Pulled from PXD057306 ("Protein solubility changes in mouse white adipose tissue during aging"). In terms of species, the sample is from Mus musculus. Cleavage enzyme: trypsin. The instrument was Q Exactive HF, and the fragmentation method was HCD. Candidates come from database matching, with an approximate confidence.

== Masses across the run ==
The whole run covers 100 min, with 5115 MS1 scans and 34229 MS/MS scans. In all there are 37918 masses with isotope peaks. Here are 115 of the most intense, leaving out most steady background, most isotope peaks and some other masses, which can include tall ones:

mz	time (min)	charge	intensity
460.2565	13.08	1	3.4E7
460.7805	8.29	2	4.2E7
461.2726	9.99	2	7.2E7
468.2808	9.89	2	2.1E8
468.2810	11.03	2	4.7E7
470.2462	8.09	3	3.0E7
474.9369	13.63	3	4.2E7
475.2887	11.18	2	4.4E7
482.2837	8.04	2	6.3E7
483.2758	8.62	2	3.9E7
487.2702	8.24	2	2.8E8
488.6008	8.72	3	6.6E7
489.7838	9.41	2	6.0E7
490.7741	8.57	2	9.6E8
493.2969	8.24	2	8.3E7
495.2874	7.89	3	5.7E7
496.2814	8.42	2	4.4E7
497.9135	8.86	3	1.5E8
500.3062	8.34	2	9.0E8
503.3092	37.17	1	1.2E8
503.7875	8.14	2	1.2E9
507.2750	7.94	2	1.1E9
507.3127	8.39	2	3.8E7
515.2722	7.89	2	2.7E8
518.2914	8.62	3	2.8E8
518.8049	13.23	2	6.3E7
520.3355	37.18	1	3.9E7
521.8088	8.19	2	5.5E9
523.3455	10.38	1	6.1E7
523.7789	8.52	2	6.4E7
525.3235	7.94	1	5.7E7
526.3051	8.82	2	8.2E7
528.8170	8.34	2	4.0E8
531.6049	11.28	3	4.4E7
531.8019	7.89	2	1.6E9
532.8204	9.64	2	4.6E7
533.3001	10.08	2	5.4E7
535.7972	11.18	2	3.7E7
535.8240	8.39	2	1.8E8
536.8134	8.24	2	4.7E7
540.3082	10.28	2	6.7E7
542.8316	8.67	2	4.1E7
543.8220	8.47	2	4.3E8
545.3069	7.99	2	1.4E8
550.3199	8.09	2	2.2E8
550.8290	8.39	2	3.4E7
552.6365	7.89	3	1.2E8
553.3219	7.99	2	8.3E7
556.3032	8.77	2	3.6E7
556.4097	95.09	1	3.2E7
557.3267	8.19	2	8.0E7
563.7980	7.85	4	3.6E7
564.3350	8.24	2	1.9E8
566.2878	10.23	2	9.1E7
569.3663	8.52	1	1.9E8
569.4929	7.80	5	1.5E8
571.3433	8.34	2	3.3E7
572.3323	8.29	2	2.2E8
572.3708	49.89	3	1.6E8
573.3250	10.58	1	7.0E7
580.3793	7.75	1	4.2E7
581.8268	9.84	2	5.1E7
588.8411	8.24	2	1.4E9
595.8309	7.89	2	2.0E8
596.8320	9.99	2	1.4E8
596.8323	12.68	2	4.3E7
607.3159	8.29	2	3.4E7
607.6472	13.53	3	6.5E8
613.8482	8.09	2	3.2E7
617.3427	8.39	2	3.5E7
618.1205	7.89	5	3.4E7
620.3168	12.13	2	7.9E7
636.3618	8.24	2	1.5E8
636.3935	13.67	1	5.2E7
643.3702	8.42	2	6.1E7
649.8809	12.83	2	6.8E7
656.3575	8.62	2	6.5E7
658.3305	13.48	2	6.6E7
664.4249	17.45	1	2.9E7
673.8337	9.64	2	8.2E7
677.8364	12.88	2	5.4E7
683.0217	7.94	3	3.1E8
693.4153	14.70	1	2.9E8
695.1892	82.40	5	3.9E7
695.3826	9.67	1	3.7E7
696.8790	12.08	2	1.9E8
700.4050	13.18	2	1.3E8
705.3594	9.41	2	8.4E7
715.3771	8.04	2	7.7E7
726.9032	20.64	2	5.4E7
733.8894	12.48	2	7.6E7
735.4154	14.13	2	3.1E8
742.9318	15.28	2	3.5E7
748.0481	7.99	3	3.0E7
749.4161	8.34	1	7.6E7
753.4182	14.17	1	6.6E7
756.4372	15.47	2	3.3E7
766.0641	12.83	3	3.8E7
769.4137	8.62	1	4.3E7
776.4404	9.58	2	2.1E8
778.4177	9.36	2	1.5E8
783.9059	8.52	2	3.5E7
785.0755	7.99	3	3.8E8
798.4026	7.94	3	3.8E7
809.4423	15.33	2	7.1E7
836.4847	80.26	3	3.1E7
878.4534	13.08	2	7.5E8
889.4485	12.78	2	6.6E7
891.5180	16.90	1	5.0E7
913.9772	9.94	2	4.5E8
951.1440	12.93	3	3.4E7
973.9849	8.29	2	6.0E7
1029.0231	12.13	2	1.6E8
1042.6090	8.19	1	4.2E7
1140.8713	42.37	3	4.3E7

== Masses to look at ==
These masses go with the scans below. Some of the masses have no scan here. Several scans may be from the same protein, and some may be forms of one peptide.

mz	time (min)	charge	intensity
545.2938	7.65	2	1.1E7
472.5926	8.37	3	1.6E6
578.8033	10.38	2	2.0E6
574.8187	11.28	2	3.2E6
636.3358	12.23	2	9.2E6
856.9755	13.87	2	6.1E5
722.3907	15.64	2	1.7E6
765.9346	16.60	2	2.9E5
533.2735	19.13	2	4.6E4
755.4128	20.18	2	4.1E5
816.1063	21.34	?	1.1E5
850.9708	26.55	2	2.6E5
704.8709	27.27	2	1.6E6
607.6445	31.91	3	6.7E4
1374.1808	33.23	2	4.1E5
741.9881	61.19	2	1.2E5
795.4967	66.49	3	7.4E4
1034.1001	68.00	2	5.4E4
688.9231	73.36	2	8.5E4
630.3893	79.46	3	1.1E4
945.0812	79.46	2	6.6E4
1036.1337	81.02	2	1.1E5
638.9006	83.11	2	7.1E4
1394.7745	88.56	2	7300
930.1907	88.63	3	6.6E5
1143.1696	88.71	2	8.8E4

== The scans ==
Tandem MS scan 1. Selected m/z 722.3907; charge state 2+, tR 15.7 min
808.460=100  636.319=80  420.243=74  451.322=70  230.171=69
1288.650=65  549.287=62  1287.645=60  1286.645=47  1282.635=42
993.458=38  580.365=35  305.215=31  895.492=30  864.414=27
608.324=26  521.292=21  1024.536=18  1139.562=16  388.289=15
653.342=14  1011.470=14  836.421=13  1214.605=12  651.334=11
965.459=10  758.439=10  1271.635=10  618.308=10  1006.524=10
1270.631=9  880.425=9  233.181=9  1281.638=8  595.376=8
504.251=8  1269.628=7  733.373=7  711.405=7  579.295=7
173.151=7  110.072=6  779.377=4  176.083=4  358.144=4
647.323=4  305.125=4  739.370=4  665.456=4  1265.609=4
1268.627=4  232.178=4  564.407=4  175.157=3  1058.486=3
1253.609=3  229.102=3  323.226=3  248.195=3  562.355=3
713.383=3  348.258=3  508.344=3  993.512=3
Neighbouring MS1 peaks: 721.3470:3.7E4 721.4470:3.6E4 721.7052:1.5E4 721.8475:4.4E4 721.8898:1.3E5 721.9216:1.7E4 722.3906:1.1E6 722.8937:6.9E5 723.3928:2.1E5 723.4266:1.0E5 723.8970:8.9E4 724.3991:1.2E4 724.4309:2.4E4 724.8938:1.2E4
Likeliest peptide: [+304.2071]-DESPMEK[+304.2071]
Probability: 0.99
Peak labels: int. PM at 229.102; cleaved tag at 305.215; int. PME at 358.144; b1 at 420.243; y1 at 451.322; a2 at 521.292; b2 at 549.287; y2-18 at 562.355; y2 at 580.365; a3 at 608.324; b3-18 at 618.308; b3 at 636.319; y3 at 711.405; precursor-18^2 at 713.383; b4 at 733.373; y4 at 808.460; a5 at 836.421; b5 at 864.414; y5 at 895.492; a6 at 965.459; b6 at 993.458; y6-18 at 1006.524; y6 at 1024.536

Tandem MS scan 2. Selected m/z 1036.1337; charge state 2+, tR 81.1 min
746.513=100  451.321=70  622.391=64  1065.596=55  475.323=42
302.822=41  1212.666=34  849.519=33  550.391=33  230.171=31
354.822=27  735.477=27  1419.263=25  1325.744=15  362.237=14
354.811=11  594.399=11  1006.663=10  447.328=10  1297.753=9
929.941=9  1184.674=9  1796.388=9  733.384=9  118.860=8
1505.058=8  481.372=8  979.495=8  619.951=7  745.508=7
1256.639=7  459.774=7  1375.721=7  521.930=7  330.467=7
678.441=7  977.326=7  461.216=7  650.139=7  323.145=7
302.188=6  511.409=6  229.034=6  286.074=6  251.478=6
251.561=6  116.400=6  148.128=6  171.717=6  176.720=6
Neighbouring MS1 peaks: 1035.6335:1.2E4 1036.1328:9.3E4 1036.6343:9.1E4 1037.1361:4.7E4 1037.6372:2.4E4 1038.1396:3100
Likeliest peptide: [+304.2071]-GLFINSEFLPVVK[+304.2071]
Probability: 0.99
Peak labels: b1 at 362.237; a2 at 447.328; y1 at 451.321; b2 at 475.323; y2 at 550.391; a3 at 594.399; b3 at 622.391; b4 at 735.477; y4 at 746.513; b5 at 849.519; y6 at 1006.663; b7 at 1065.596; a8 at 1184.674; b8 at 1212.666; a9 at 1297.753; b9 at 1325.744

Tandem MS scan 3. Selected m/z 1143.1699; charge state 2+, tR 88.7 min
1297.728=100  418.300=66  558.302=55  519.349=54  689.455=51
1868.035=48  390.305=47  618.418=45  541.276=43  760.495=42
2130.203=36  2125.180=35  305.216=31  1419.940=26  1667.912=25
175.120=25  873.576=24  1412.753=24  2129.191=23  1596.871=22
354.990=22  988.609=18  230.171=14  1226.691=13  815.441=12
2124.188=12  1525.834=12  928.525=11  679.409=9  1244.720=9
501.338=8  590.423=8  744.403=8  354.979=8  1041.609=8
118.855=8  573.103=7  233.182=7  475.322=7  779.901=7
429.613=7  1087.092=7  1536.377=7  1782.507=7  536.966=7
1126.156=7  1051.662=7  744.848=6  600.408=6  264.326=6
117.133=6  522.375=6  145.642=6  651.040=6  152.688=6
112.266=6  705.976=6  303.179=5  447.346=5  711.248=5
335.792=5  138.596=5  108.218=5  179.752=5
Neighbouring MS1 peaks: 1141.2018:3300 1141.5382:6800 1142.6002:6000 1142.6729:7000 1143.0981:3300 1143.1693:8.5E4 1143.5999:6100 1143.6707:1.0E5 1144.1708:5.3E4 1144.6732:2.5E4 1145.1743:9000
Likeliest peptide: [+304.2071]-ITVAALDAANLLASVPASQR
Probability: 0.99
Peak labels: y1 at 175.120; y2 at 303.179; cleaved tag at 305.216; a1 at 390.305; b1 at 418.300; b2-18 at 501.338; b2 at 519.349; y5-17 at 541.276; y5 at 558.302; a3 at 590.423; b3-18 at 600.408; b3 at 618.418; b4 at 689.455; y7 at 744.403; b5 at 760.495; y8 at 815.441; b6 at 873.576; y9 at 928.525; b7 at 988.609; y10 at 1041.609; y12 at 1226.691; b10 at 1244.720; y13 at 1297.728; y14 at 1412.753; y15 at 1525.834; y16 at 1596.871; y17 at 1667.912; y19 at 1868.035

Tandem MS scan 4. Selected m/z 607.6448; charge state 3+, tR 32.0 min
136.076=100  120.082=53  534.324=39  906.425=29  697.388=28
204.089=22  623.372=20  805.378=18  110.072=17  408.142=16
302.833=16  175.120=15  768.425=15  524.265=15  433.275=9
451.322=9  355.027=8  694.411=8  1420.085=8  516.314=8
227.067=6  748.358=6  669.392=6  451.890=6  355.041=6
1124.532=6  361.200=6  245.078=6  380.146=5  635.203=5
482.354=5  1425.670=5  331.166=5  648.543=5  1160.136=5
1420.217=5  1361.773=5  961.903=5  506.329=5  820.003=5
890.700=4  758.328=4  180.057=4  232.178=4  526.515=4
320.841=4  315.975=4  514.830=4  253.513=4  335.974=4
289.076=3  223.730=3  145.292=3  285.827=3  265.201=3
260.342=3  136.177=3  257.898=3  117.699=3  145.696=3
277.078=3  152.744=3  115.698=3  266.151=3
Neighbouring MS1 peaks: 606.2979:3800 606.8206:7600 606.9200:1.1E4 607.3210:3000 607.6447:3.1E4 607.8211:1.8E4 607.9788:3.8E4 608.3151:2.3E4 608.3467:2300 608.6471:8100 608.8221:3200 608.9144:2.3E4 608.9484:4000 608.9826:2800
Likeliest peptide: [+304.2071]-GATYAFTGSHYWR
Probability: 0.99
Peak labels: imm(H) at 110.072; imm(F) at 120.082; imm(Y) at 136.076; y1 at 175.120; y4^2 at 331.166; y2 at 361.200; b2 at 433.275; a3 at 506.329; b3-18 at 516.314; y3 at 524.265; b3 at 534.324; a4 at 669.392; b4 at 697.388; y5 at 748.358; b5 at 768.425; y6 at 805.378; y7 at 906.425; y9 at 1124.532

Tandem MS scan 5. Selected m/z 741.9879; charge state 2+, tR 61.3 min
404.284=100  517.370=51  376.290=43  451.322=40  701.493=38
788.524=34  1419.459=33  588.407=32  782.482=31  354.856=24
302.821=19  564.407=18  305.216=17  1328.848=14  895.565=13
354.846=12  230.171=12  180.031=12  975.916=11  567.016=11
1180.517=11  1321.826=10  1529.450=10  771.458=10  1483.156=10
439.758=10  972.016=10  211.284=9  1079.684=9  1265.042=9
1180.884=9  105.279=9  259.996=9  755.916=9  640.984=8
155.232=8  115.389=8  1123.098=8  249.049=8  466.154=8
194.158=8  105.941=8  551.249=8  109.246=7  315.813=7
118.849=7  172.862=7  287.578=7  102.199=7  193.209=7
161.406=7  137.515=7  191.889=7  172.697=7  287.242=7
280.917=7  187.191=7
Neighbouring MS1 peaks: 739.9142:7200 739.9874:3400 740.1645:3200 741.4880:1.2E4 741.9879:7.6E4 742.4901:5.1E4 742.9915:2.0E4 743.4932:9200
Likeliest peptide: [+304.2071]-VIAISMLK[+304.2071]
Probability: 0.99
Peak labels: cleaved tag at 305.216; a1 at 376.290; b1 at 404.284; y1 at 451.322; b2 at 517.370; y2 at 564.407; b3 at 588.407; b4 at 701.493; y4 at 782.482; b5 at 788.524; y5 at 895.565; y7 at 1079.684

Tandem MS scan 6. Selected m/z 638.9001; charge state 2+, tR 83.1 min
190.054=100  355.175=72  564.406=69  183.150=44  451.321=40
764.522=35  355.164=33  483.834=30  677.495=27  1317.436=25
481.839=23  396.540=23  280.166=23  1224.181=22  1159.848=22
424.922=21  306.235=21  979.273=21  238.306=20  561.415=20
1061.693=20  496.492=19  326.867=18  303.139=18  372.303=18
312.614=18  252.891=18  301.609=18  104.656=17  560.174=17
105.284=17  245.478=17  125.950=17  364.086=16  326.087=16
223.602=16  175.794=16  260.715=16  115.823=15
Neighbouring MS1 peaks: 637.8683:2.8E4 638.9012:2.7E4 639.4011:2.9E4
Likeliest peptide: [+42.0106]-M[+15.9949]LPLSLLK[+304.2071]
Probability: 0.99
Peak labels: b1 at 190.054; b2 at 303.139; y1 at 451.321; y2 at 564.406; y3 at 677.495; y4 at 764.522

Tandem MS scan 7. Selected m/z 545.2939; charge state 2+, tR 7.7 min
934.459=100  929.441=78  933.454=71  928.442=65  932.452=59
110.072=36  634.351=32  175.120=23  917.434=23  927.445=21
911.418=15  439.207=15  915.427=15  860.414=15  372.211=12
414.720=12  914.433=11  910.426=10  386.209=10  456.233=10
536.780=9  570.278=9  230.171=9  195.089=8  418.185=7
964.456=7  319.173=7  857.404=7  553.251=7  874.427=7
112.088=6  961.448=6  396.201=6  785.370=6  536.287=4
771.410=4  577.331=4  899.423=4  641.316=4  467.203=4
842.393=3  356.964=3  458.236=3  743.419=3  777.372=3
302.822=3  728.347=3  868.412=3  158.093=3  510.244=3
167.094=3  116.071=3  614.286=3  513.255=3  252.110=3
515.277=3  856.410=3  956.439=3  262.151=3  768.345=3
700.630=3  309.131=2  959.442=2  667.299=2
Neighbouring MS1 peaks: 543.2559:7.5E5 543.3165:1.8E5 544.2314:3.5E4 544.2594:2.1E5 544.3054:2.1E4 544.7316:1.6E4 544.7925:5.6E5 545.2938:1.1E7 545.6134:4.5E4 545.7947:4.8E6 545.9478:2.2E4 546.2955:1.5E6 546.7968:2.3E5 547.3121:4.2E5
Likeliest peptide: [+304.2071]-GSAGGHGSR
Probability: 0.99
Peak labels: imm(H) at 110.072; imm(R-17) at 112.088; y1-17 at 158.093; y1 at 175.120; int. GGH at 252.110; y2 at 262.151; int. GGHG at 309.131; y3 at 319.173; b6^2 at 386.209; b7^2 at 414.720; y4-17 at 439.207; y4 at 456.233; b8^2 at 458.236; y5 at 513.255; precursor-18^2 at 536.287; precursor-17^2 at 536.780; y6-17 at 553.251; y6 at 570.278; b4 at 577.331; b5 at 634.351; y7 at 641.316; y8 at 728.347; a6 at 743.419; b6 at 771.410

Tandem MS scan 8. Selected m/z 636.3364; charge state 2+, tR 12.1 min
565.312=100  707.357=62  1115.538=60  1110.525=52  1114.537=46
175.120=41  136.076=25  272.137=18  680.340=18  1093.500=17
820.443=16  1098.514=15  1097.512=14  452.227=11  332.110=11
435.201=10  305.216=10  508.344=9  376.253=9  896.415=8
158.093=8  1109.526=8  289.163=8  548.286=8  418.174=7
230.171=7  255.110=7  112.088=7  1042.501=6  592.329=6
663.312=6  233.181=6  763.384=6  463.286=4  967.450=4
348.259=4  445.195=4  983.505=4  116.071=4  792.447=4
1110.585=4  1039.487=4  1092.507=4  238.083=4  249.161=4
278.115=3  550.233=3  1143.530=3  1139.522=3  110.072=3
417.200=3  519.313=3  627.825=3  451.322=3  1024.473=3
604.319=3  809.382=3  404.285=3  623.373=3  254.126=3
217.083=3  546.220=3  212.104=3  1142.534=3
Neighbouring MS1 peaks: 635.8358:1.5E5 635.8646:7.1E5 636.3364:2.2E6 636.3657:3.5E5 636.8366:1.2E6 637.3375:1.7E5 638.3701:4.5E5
Likeliest peptide: [+304.2071]-ASEDIYNR
Probability: 0.99
Peak labels: imm(R-17) at 112.088; imm(Y) at 136.076; y1-17 at 158.093; y1 at 175.120; int. SE at 217.083; y2-17 at 272.137; int. YN at 278.115; y2 at 289.163; cleaved tag at 305.216; int. SED at 332.110; a1 at 348.259; b1 at 376.253; y3-17 at 435.201; int. SEDI at 445.195; y3 at 452.227; b2 at 463.286; y4-17 at 548.286; y4 at 565.312; b3 at 592.329; precursor-17^2 at 627.825; y5-17 at 663.312; y5 at 680.340; b4 at 707.357; a5 at 792.447; y6 at 809.382; b5 at 820.443; y7 at 896.415; b6 at 983.505

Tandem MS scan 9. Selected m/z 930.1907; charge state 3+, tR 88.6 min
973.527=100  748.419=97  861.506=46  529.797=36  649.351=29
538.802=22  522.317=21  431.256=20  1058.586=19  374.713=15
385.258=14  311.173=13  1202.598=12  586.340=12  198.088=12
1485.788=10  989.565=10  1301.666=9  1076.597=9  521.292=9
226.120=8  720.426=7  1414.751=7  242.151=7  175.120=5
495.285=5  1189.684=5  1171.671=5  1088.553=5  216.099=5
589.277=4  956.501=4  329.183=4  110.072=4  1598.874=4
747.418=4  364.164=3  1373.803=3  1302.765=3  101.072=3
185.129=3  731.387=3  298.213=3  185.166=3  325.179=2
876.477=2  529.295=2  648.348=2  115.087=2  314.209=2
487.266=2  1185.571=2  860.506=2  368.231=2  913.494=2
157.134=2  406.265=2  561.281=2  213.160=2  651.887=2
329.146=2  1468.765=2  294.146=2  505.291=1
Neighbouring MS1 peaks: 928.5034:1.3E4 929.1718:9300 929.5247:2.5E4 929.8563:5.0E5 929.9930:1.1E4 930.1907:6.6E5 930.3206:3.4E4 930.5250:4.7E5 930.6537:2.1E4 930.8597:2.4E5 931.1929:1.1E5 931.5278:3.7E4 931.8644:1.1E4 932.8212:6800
Likeliest peptide: unidentified

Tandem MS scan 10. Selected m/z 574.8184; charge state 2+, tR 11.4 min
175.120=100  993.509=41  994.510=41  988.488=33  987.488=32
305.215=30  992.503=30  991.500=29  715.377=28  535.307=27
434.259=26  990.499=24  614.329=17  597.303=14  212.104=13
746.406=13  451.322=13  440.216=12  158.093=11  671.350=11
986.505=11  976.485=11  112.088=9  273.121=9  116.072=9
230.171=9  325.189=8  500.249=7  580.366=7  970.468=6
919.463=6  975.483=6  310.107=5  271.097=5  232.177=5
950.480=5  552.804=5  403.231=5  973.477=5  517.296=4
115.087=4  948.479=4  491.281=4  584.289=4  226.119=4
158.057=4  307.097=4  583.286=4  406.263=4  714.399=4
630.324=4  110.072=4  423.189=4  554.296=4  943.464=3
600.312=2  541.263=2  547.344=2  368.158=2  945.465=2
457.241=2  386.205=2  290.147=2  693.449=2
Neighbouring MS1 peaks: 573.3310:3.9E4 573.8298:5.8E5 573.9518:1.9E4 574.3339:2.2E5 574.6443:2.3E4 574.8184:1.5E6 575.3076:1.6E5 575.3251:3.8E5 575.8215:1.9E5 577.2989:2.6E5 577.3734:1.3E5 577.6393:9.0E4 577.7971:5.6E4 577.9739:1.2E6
Likeliest peptide: [+304.2071]-ETPNLDR
Probability: 0.95
Peak labels: imm(R-17) at 112.088; y1-17 at 158.093; y1 at 175.120; y2-17 at 273.121; y2 at 290.147; cleaved tag at 305.215; int. PNL at 325.189; y3-17 at 386.205; y3 at 403.231; a1 at 406.263; b1 at 434.259; int. PNLD at 440.216; y4-17 at 500.249; b2-18 at 517.296; b2 at 535.307; y5-17 at 597.303; y5 at 614.329; y6 at 715.377; b4 at 746.406

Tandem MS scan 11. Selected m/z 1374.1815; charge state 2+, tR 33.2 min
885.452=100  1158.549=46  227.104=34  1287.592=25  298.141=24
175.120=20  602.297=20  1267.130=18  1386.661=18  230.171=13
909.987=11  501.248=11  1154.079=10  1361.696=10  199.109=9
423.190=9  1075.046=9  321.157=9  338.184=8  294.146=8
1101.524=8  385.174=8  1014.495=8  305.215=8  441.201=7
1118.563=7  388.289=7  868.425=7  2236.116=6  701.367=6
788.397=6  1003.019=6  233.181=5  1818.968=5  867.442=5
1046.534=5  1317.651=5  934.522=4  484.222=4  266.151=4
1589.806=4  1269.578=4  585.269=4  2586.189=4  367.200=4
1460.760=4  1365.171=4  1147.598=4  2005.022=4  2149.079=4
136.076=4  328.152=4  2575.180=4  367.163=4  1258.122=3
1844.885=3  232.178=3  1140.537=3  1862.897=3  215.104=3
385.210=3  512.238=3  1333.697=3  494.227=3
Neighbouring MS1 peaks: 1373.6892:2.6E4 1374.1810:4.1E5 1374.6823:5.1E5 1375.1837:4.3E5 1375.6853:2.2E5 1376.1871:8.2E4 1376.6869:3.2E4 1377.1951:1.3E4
Likeliest peptide: [+42.0106]-ATPEASGSGEK[+304.2071]VEGSEPSVTYYR
Probability: 0.99
Peak labels: imm(Y) at 136.076; y1 at 175.120; int. TP at 199.109; b2 at 215.104; int. PE at 227.104; b3-18 at 294.146; int. PEA at 298.141; cleaved tag at 305.215; y2-17 at 321.157; int. TPE at 328.152; y2 at 338.184; int. PEAS at 385.174; int. PSVT at 385.210; b4-18 at 423.190; b4 at 441.201; y3-17 at 484.222; b5-18 at 494.227; y3 at 501.248; b5 at 512.238; y4-17 at 585.269; y4 at 602.297; y5 at 701.367; y6 at 788.397; b15^2 at 867.442; y7-17 at 868.425; y7 at 885.452; y13^2 at 909.987; y15^2 at 1003.019; y8 at 1014.495; y16^2 at 1046.534; y17^2 at 1075.046; y9 at 1101.524; y18^2 at 1118.563; y10-18 at 1140.537; y19^2 at 1154.079; y10 at 1158.549; y21-18^2 at 1258.122; y21^2 at 1267.130; y11-18 at 1269.578; y11 at 1287.592; y22^2 at 1317.651; a11 at 1333.697; b11 at 1361.696; precursor-18^2 at 1365.171; y12 at 1386.661; b12 at 1460.760; b13 at 1589.806; y13 at 1818.968; b16-18 at 1844.885; b16 at 1862.897; y15 at 2005.022; y17 at 2149.079; y18 at 2236.116

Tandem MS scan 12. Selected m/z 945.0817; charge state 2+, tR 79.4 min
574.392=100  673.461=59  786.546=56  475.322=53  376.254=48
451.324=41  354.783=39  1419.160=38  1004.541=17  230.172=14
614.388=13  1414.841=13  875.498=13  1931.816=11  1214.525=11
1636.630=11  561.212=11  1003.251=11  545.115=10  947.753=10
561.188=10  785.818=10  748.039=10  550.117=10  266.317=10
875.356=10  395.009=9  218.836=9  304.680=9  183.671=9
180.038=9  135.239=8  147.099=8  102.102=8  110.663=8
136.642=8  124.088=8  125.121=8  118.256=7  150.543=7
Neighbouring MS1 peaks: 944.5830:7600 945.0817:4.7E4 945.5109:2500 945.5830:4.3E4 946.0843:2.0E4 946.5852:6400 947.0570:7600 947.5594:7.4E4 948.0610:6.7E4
Likeliest peptide: [+304.2071]-AVVVLVENFYK[+304.2071]
Probability: 0.99
Peak labels: b1 at 376.254; y1 at 451.324; b2 at 475.322; b3 at 574.392; y2 at 614.388; b4 at 673.461; b5 at 786.546; y4 at 875.498; y5 at 1004.541; y9 at 1414.841

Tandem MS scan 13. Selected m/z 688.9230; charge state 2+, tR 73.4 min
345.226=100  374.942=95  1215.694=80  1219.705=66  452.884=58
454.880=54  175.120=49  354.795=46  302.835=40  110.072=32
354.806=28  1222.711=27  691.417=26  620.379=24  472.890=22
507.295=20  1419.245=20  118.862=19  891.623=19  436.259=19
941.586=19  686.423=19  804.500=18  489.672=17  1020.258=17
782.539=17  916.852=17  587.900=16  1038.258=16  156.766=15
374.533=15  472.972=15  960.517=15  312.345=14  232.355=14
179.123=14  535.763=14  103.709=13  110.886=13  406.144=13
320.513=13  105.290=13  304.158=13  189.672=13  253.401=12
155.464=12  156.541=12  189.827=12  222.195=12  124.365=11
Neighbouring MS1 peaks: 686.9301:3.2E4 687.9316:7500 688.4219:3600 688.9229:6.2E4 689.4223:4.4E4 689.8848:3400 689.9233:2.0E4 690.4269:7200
Likeliest peptide: [+304.2071]-MALALLDAVR
Probability: 0.99
Peak labels: y1 at 175.120; y3 at 345.226; b1 at 436.259; b2 at 507.295; b3 at 620.379; y6 at 686.423; b4 at 691.417; b5 at 804.500; y9 at 941.586

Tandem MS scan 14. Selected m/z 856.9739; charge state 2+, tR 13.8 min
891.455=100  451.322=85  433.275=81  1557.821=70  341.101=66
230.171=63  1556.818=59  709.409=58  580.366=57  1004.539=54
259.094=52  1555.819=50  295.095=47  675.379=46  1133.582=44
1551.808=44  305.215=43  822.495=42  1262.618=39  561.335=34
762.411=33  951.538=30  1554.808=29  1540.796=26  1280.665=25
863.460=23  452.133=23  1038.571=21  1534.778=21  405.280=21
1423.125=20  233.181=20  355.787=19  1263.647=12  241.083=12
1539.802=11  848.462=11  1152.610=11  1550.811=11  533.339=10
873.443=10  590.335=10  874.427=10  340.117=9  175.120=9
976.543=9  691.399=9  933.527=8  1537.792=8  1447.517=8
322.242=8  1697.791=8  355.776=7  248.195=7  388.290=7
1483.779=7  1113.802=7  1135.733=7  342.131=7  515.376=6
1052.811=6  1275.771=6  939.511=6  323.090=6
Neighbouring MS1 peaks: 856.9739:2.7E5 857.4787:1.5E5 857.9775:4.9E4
Likeliest peptide: [+304.2071]-QQNSELEEK[+304.2071]
Probability: 0.99
Peak labels: int. EE-18 at 241.083; int. EE at 259.094; cleaved tag at 305.215; a1 at 405.280; b1 at 433.275; y1 at 451.322; a2 at 533.339; b2 at 561.335; y2 at 580.366; b3 at 675.379; y3-18 at 691.399; y3 at 709.409; b4 at 762.411; y4 at 822.495; precursor-17^2 at 848.462; a5 at 863.460; b5-18 at 873.443; b5-17 at 874.427; b5 at 891.455; y5-18 at 933.527; y5 at 951.538; a6 at 976.543; b6 at 1004.539; y6 at 1038.571; b7 at 1133.582; y7 at 1152.610; b8 at 1262.618; y8-17 at 1263.647; y8 at 1280.665

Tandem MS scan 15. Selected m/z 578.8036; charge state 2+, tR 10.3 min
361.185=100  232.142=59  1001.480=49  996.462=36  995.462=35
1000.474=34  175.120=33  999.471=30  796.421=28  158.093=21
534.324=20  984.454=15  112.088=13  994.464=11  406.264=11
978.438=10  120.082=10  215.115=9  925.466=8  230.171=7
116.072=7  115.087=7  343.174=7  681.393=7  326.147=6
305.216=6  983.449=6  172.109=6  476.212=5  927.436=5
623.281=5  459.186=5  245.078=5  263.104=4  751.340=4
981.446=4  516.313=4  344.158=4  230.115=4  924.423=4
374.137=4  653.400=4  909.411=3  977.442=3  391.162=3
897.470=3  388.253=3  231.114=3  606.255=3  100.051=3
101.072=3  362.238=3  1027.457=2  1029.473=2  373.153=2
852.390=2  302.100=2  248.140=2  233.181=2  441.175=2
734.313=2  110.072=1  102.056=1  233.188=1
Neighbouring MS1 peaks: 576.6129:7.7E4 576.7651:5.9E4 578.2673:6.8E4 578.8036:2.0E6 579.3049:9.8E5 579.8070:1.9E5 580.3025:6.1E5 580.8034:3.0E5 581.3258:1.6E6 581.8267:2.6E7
Likeliest peptide: [+304.2071]-TQFDEGR
Probability: 0.99
Peak labels: imm(Q) at 101.072; imm(E) at 102.056; imm(R-17) at 112.088; imm(F) at 120.082; y1-17 at 158.093; y1 at 175.120; y2-17 at 215.115; y2 at 232.142; int. DE at 245.078; int. FD at 263.104; int. DEG at 302.100; cleaved tag at 305.216; y3-18 at 343.174; y3-17 at 344.158; y3 at 361.185; int. QFD at 391.162; b1 at 406.264; y4-17 at 459.186; y4 at 476.212; b2-18 at 516.313; b2 at 534.324; y5-17 at 606.255; y5 at 623.281; a3 at 653.400; b3 at 681.393; y6-17 at 734.313; y6 at 751.340; b4 at 796.421; a5 at 897.470; b5 at 925.466

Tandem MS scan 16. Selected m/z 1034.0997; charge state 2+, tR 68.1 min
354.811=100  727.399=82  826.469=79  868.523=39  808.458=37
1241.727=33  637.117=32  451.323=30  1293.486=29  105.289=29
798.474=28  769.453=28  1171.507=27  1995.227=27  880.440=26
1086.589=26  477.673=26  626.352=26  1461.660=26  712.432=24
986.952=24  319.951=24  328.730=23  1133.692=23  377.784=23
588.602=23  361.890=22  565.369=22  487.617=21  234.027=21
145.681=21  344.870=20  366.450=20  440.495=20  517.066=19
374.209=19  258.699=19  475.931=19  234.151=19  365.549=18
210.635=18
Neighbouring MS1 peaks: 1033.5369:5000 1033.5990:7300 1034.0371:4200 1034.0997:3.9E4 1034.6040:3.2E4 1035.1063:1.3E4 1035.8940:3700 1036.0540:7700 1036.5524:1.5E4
Likeliest peptide: [+304.2071]-SFSTVPYIVGFNK[+304.2071]
Probability: 0.99
Peak labels: int. PYI at 374.209; y1 at 451.323; y2 at 565.369; b3 at 626.352; y3 at 712.432; b4 at 727.399; y4 at 769.453; a5 at 798.474; b5-18 at 808.458; b5 at 826.469; y5 at 868.523; b7 at 1086.589; y8 at 1241.727

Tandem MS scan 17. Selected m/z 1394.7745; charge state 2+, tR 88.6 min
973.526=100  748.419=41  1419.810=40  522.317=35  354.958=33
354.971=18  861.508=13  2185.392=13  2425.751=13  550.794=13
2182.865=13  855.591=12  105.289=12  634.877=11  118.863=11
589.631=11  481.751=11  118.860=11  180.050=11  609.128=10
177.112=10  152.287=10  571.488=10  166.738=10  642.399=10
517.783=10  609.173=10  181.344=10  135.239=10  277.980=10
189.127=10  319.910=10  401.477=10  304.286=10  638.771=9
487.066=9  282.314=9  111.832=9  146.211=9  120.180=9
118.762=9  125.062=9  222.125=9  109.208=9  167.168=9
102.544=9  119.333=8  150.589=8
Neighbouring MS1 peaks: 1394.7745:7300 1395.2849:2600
Likeliest peptide: [+304.2071]-TDQVIQSLIALVNDPEPEHPLR
Probability: 0.45
Peak labels: y4 at 522.317; b4 at 748.419; b5 at 861.508

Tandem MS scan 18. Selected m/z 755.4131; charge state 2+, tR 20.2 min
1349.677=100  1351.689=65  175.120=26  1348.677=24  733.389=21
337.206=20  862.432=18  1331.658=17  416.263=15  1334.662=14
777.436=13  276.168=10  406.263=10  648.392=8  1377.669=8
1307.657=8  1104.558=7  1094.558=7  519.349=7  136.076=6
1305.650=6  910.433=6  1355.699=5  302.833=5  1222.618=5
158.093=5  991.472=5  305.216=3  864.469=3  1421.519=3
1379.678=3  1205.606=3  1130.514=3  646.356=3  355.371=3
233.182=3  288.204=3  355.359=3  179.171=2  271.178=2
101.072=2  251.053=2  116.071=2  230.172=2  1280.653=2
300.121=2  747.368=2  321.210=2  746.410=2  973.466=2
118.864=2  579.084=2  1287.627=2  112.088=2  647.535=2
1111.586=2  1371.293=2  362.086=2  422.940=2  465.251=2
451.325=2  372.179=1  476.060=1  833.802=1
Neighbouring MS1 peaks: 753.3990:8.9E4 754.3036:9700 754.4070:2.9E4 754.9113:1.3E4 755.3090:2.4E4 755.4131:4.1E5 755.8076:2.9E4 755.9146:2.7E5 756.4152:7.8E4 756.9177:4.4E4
Likeliest peptide: [+304.2071]-TLEESTEQIR
Probability: 0.99
Peak labels: imm(Q) at 101.072; imm(R-17) at 112.088; y1-17 at 158.093; y1 at 175.120; y2-17 at 271.178; y2 at 288.204; cleaved tag at 305.216; int. LEE at 372.179; b1 at 406.263; y3 at 416.263; b2 at 519.349; y5 at 646.356; b3 at 648.392; y6 at 733.389; precursor-18^2 at 746.410; b4 at 777.436; y7 at 862.432; b5 at 864.469; y8-18 at 973.466; y8 at 991.472; b7 at 1094.558; y9 at 1104.558; b8 at 1222.618

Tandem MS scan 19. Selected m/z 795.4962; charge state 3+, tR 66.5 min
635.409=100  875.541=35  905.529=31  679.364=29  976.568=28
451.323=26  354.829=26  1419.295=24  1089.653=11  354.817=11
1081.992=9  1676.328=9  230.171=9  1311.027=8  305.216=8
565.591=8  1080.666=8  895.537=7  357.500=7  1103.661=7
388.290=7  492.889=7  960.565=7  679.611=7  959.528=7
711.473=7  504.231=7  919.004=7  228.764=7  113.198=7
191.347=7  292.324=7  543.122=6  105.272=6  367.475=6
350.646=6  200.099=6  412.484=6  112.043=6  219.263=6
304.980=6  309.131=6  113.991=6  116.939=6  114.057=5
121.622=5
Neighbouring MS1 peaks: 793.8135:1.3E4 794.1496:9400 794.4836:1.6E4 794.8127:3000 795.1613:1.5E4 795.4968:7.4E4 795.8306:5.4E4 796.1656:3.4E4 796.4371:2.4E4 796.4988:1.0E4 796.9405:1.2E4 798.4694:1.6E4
Likeliest peptide: [+304.2071]-TGESILALLK[+304.2071]DPSK[+304.2071]
Probability: 0.90
Peak labels: cleaved tag at 305.216; y1 at 451.323; y3 at 635.409; b4 at 679.364; b11^2 at 875.541; b6 at 905.529; b7 at 976.568; b8 at 1089.653

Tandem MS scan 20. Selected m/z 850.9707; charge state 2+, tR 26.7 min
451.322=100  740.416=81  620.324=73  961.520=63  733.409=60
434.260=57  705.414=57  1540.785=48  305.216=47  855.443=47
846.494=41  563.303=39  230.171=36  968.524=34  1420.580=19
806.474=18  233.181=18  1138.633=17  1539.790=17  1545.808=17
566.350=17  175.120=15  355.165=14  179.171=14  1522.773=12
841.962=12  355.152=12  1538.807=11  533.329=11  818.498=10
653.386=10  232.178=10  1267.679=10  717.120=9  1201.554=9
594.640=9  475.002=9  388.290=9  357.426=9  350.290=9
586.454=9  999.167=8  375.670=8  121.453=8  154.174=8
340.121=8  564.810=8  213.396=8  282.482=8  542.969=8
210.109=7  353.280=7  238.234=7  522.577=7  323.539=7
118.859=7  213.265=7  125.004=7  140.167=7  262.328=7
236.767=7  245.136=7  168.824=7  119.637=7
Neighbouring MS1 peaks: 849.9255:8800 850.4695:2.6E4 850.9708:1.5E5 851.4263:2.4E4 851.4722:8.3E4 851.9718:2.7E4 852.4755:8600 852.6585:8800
Likeliest peptide: [+304.2071]-EEGIIDSSDK[+304.2071]
Probability: 0.99
Peak labels: cleaved tag at 305.216; b1 at 434.260; y1 at 451.322; b2 at 563.303; y2 at 566.350; b3 at 620.324; y3 at 653.386; a4 at 705.414; b4 at 733.409; y4 at 740.416; a5 at 818.498; precursor-18^2 at 841.962; b5 at 846.494; y5 at 855.443; b6 at 961.520; y6 at 968.524; y8 at 1138.633; y9 at 1267.679

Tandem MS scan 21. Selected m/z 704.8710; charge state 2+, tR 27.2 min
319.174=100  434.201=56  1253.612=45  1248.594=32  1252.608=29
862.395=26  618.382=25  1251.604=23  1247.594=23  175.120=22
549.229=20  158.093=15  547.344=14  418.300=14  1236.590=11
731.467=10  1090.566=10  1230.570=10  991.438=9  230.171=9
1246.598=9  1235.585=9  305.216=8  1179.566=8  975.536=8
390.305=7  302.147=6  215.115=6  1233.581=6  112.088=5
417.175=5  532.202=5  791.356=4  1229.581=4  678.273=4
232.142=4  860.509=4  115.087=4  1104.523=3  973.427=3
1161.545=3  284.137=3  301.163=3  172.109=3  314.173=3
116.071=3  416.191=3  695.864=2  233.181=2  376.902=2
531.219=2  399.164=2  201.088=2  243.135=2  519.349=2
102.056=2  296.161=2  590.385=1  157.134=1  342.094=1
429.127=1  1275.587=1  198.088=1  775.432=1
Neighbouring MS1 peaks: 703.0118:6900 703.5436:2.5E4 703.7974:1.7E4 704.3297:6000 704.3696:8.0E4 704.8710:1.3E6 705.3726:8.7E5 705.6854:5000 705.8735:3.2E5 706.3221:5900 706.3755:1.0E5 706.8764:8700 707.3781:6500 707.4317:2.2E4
Likeliest peptide: [+304.2071]-LEAIEDDSGR
Probability: 0.99
Peak labels: imm(E) at 102.056; imm(R-17) at 112.088; y1-17 at 158.093; y1 at 175.120; int. EA at 201.088; y2-17 at 215.115; y2 at 232.142; int. IE at 243.135; int. EAI-18 at 296.161; y3-18 at 301.163; y3-17 at 302.147; cleaved tag at 305.216; int. EAI at 314.173; y3 at 319.174; a1 at 390.305; y4-18 at 416.191; y4-17 at 417.175; b1 at 418.300; y4 at 434.201; a2 at 519.349; y5-18 at 531.219; y5-17 at 532.202; b2 at 547.344; y5 at 549.229; a3 at 590.385; b3 at 618.382; y6 at 678.273; precursor-18^2 at 695.864; b4 at 731.467; y7 at 791.356; b5 at 860.509; y8 at 862.395; y9-18 at 973.427; b6 at 975.536; y9 at 991.438; b7 at 1090.566

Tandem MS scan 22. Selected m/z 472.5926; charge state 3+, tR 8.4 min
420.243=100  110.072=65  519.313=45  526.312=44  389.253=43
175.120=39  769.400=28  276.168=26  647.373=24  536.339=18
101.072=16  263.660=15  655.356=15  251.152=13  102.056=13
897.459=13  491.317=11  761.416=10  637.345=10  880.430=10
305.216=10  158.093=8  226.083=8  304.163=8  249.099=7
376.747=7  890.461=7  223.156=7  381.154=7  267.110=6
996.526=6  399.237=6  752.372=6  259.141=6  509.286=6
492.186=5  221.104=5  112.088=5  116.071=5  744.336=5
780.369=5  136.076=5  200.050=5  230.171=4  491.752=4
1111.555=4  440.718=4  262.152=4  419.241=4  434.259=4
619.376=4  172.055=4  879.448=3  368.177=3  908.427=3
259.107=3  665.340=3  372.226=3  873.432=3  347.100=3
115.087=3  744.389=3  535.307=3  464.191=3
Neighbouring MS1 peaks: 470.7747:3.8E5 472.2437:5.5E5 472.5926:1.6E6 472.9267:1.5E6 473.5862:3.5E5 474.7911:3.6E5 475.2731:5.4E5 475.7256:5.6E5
Likeliest peptide: [+304.2071]-DVQNEHLTR
Probability: 0.99
Peak labels: imm(Q) at 101.072; imm(E) at 102.056; imm(H) at 110.072; imm(R-17) at 112.088; y1-17 at 158.093; y1 at 175.120; int. HL-28 at 223.156; int. EH-18 at 249.099; int. HL at 251.152; y2-17 at 259.141; y4^2 at 263.660; int. EH at 267.110; y2 at 276.168; cleaved tag at 305.216; y3-17 at 372.226; int. NEH at 381.154; y3 at 389.253; b1 at 420.243; y7-17^2 at 440.718; a2 at 491.317; y4-17 at 509.286; b2 at 519.313; y4 at 526.312; a3 at 619.376; y5-18 at 637.345; b3 at 647.373; y5 at 655.356; b4-17 at 744.389; y6-17 at 752.372; b4 at 761.416; y6 at 769.400; b5-17 at 873.432; y7-18 at 879.448; y7-17 at 880.430; b5 at 890.461; y7 at 897.459; y8 at 996.526

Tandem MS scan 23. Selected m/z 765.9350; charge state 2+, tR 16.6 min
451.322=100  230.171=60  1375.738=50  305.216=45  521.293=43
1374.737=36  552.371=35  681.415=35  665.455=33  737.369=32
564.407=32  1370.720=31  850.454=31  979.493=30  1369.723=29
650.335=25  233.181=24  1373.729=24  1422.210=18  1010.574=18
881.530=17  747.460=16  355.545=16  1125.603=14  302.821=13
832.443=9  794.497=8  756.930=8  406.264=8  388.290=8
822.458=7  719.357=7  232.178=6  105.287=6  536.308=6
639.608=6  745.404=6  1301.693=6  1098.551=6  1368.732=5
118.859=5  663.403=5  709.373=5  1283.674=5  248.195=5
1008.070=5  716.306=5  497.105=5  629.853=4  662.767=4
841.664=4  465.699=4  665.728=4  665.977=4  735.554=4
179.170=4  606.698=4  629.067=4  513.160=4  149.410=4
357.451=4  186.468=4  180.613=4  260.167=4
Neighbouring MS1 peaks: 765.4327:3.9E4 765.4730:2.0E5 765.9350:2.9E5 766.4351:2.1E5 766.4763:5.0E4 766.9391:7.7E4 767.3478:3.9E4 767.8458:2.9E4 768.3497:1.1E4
Likeliest peptide: [+304.2071]-TDESIETK[+304.2071]
Probability: 0.99
Peak labels: cleaved tag at 305.216; b1 at 406.264; y1 at 451.322; b2 at 521.293; y2 at 552.371; b3 at 650.335; y3-18 at 663.403; y3 at 681.415; a4 at 709.373; b4-18 at 719.357; b4 at 737.369; precursor-18^2 at 756.930; y4 at 794.497; a5 at 822.458; b5-18 at 832.443; b5 at 850.454; y5 at 881.530; b6 at 979.493; y6 at 1010.574; y7 at 1125.603

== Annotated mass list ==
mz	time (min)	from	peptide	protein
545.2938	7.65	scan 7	[+304.2071]-GSAGGHGSR	Eif4h
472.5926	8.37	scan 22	[+304.2071]-DVQNEHLTR	Npr1
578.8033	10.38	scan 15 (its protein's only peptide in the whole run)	[+304.2071]-TQFDEGR	Ppfibp1 (rests on one peptide)
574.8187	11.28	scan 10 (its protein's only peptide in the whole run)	[+304.2071]-ETPNLDR	Galns (rests on one peptide)
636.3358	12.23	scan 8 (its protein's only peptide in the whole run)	[+304.2071]-ASEDIYNR	scFv 6H8 (rests on one peptide)
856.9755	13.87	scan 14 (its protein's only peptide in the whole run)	[+304.2071]-QQNSELEEK[+304.2071]	Golga2 (rests on one peptide)
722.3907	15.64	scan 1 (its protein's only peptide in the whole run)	[+304.2071]-DESPMEK[+304.2071]	Gpat3 (rests on one peptide)
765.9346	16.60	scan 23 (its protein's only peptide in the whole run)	[+304.2071]-TDESIETK[+304.2071]	Sdhaf2 (rests on one peptide)
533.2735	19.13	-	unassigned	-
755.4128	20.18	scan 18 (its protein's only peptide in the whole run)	[+304.2071]-TLEESTEQIR	Tekt1 (rests on one peptide)
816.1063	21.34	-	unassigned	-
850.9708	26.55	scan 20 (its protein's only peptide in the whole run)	[+304.2071]-EEGIIDSSDK[+304.2071]	Eif5 (rests on one peptide)
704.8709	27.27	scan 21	[+304.2071]-LEAIEDDSGR	Usp14
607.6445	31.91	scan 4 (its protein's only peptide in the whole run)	[+304.2071]-GATYAFTGSHYWR	Hpx (rests on one peptide)
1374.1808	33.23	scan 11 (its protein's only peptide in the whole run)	[+42.0106]-ATPEASGSGEK[+304.2071]VEGSEPSVTYYR	Cyb5b (rests on one peptide)
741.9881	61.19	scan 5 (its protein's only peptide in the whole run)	[+304.2071]-VIAISMLK[+304.2071]	Dock9 (rests on one peptide)
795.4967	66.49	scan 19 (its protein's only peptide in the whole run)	[+304.2071]-TGESILALLK[+304.2071]DPSK[+304.2071]	Alg3 (rests on one peptide)
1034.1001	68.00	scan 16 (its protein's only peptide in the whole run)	[+304.2071]-SFSTVPYIVGFNK[+304.2071]	Ces1b (rests on one peptide)
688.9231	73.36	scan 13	[+304.2071]-MALALLDAVR	Npr1
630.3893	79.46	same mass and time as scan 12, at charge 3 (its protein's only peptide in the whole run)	[+304.2071]-AVVVLVENFYK[+304.2071]	S100a16 (rests on one peptide)
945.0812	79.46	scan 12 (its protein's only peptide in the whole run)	[+304.2071]-AVVVLVENFYK[+304.2071]	S100a16 (rests on one peptide)
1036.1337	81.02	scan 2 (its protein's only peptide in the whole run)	[+304.2071]-GLFINSEFLPVVK[+304.2071]	Anapc1 (rests on one peptide)
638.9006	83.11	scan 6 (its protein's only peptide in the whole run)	[+42.0106]-M[+15.9949]LPLSLLK[+304.2071]	Lsm4 (rests on one peptide)
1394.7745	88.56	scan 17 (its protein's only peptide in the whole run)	[+304.2071]-TDQVIQSLIALVNDPEPEHPLR (only a guess)	Ube2l3, if the peptide is right (rests on one peptide)
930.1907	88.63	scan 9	unassigned	-
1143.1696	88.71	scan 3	[+304.2071]-ITVAALDAANLLASVPASQR	Cspg4

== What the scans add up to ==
- Scans 13 and 22: 2 peptides of Atrial natriuretic peptide receptor 1 (Npr1, P18293). These scans cover residues 585-593 and 944-953 of its 1057 residues.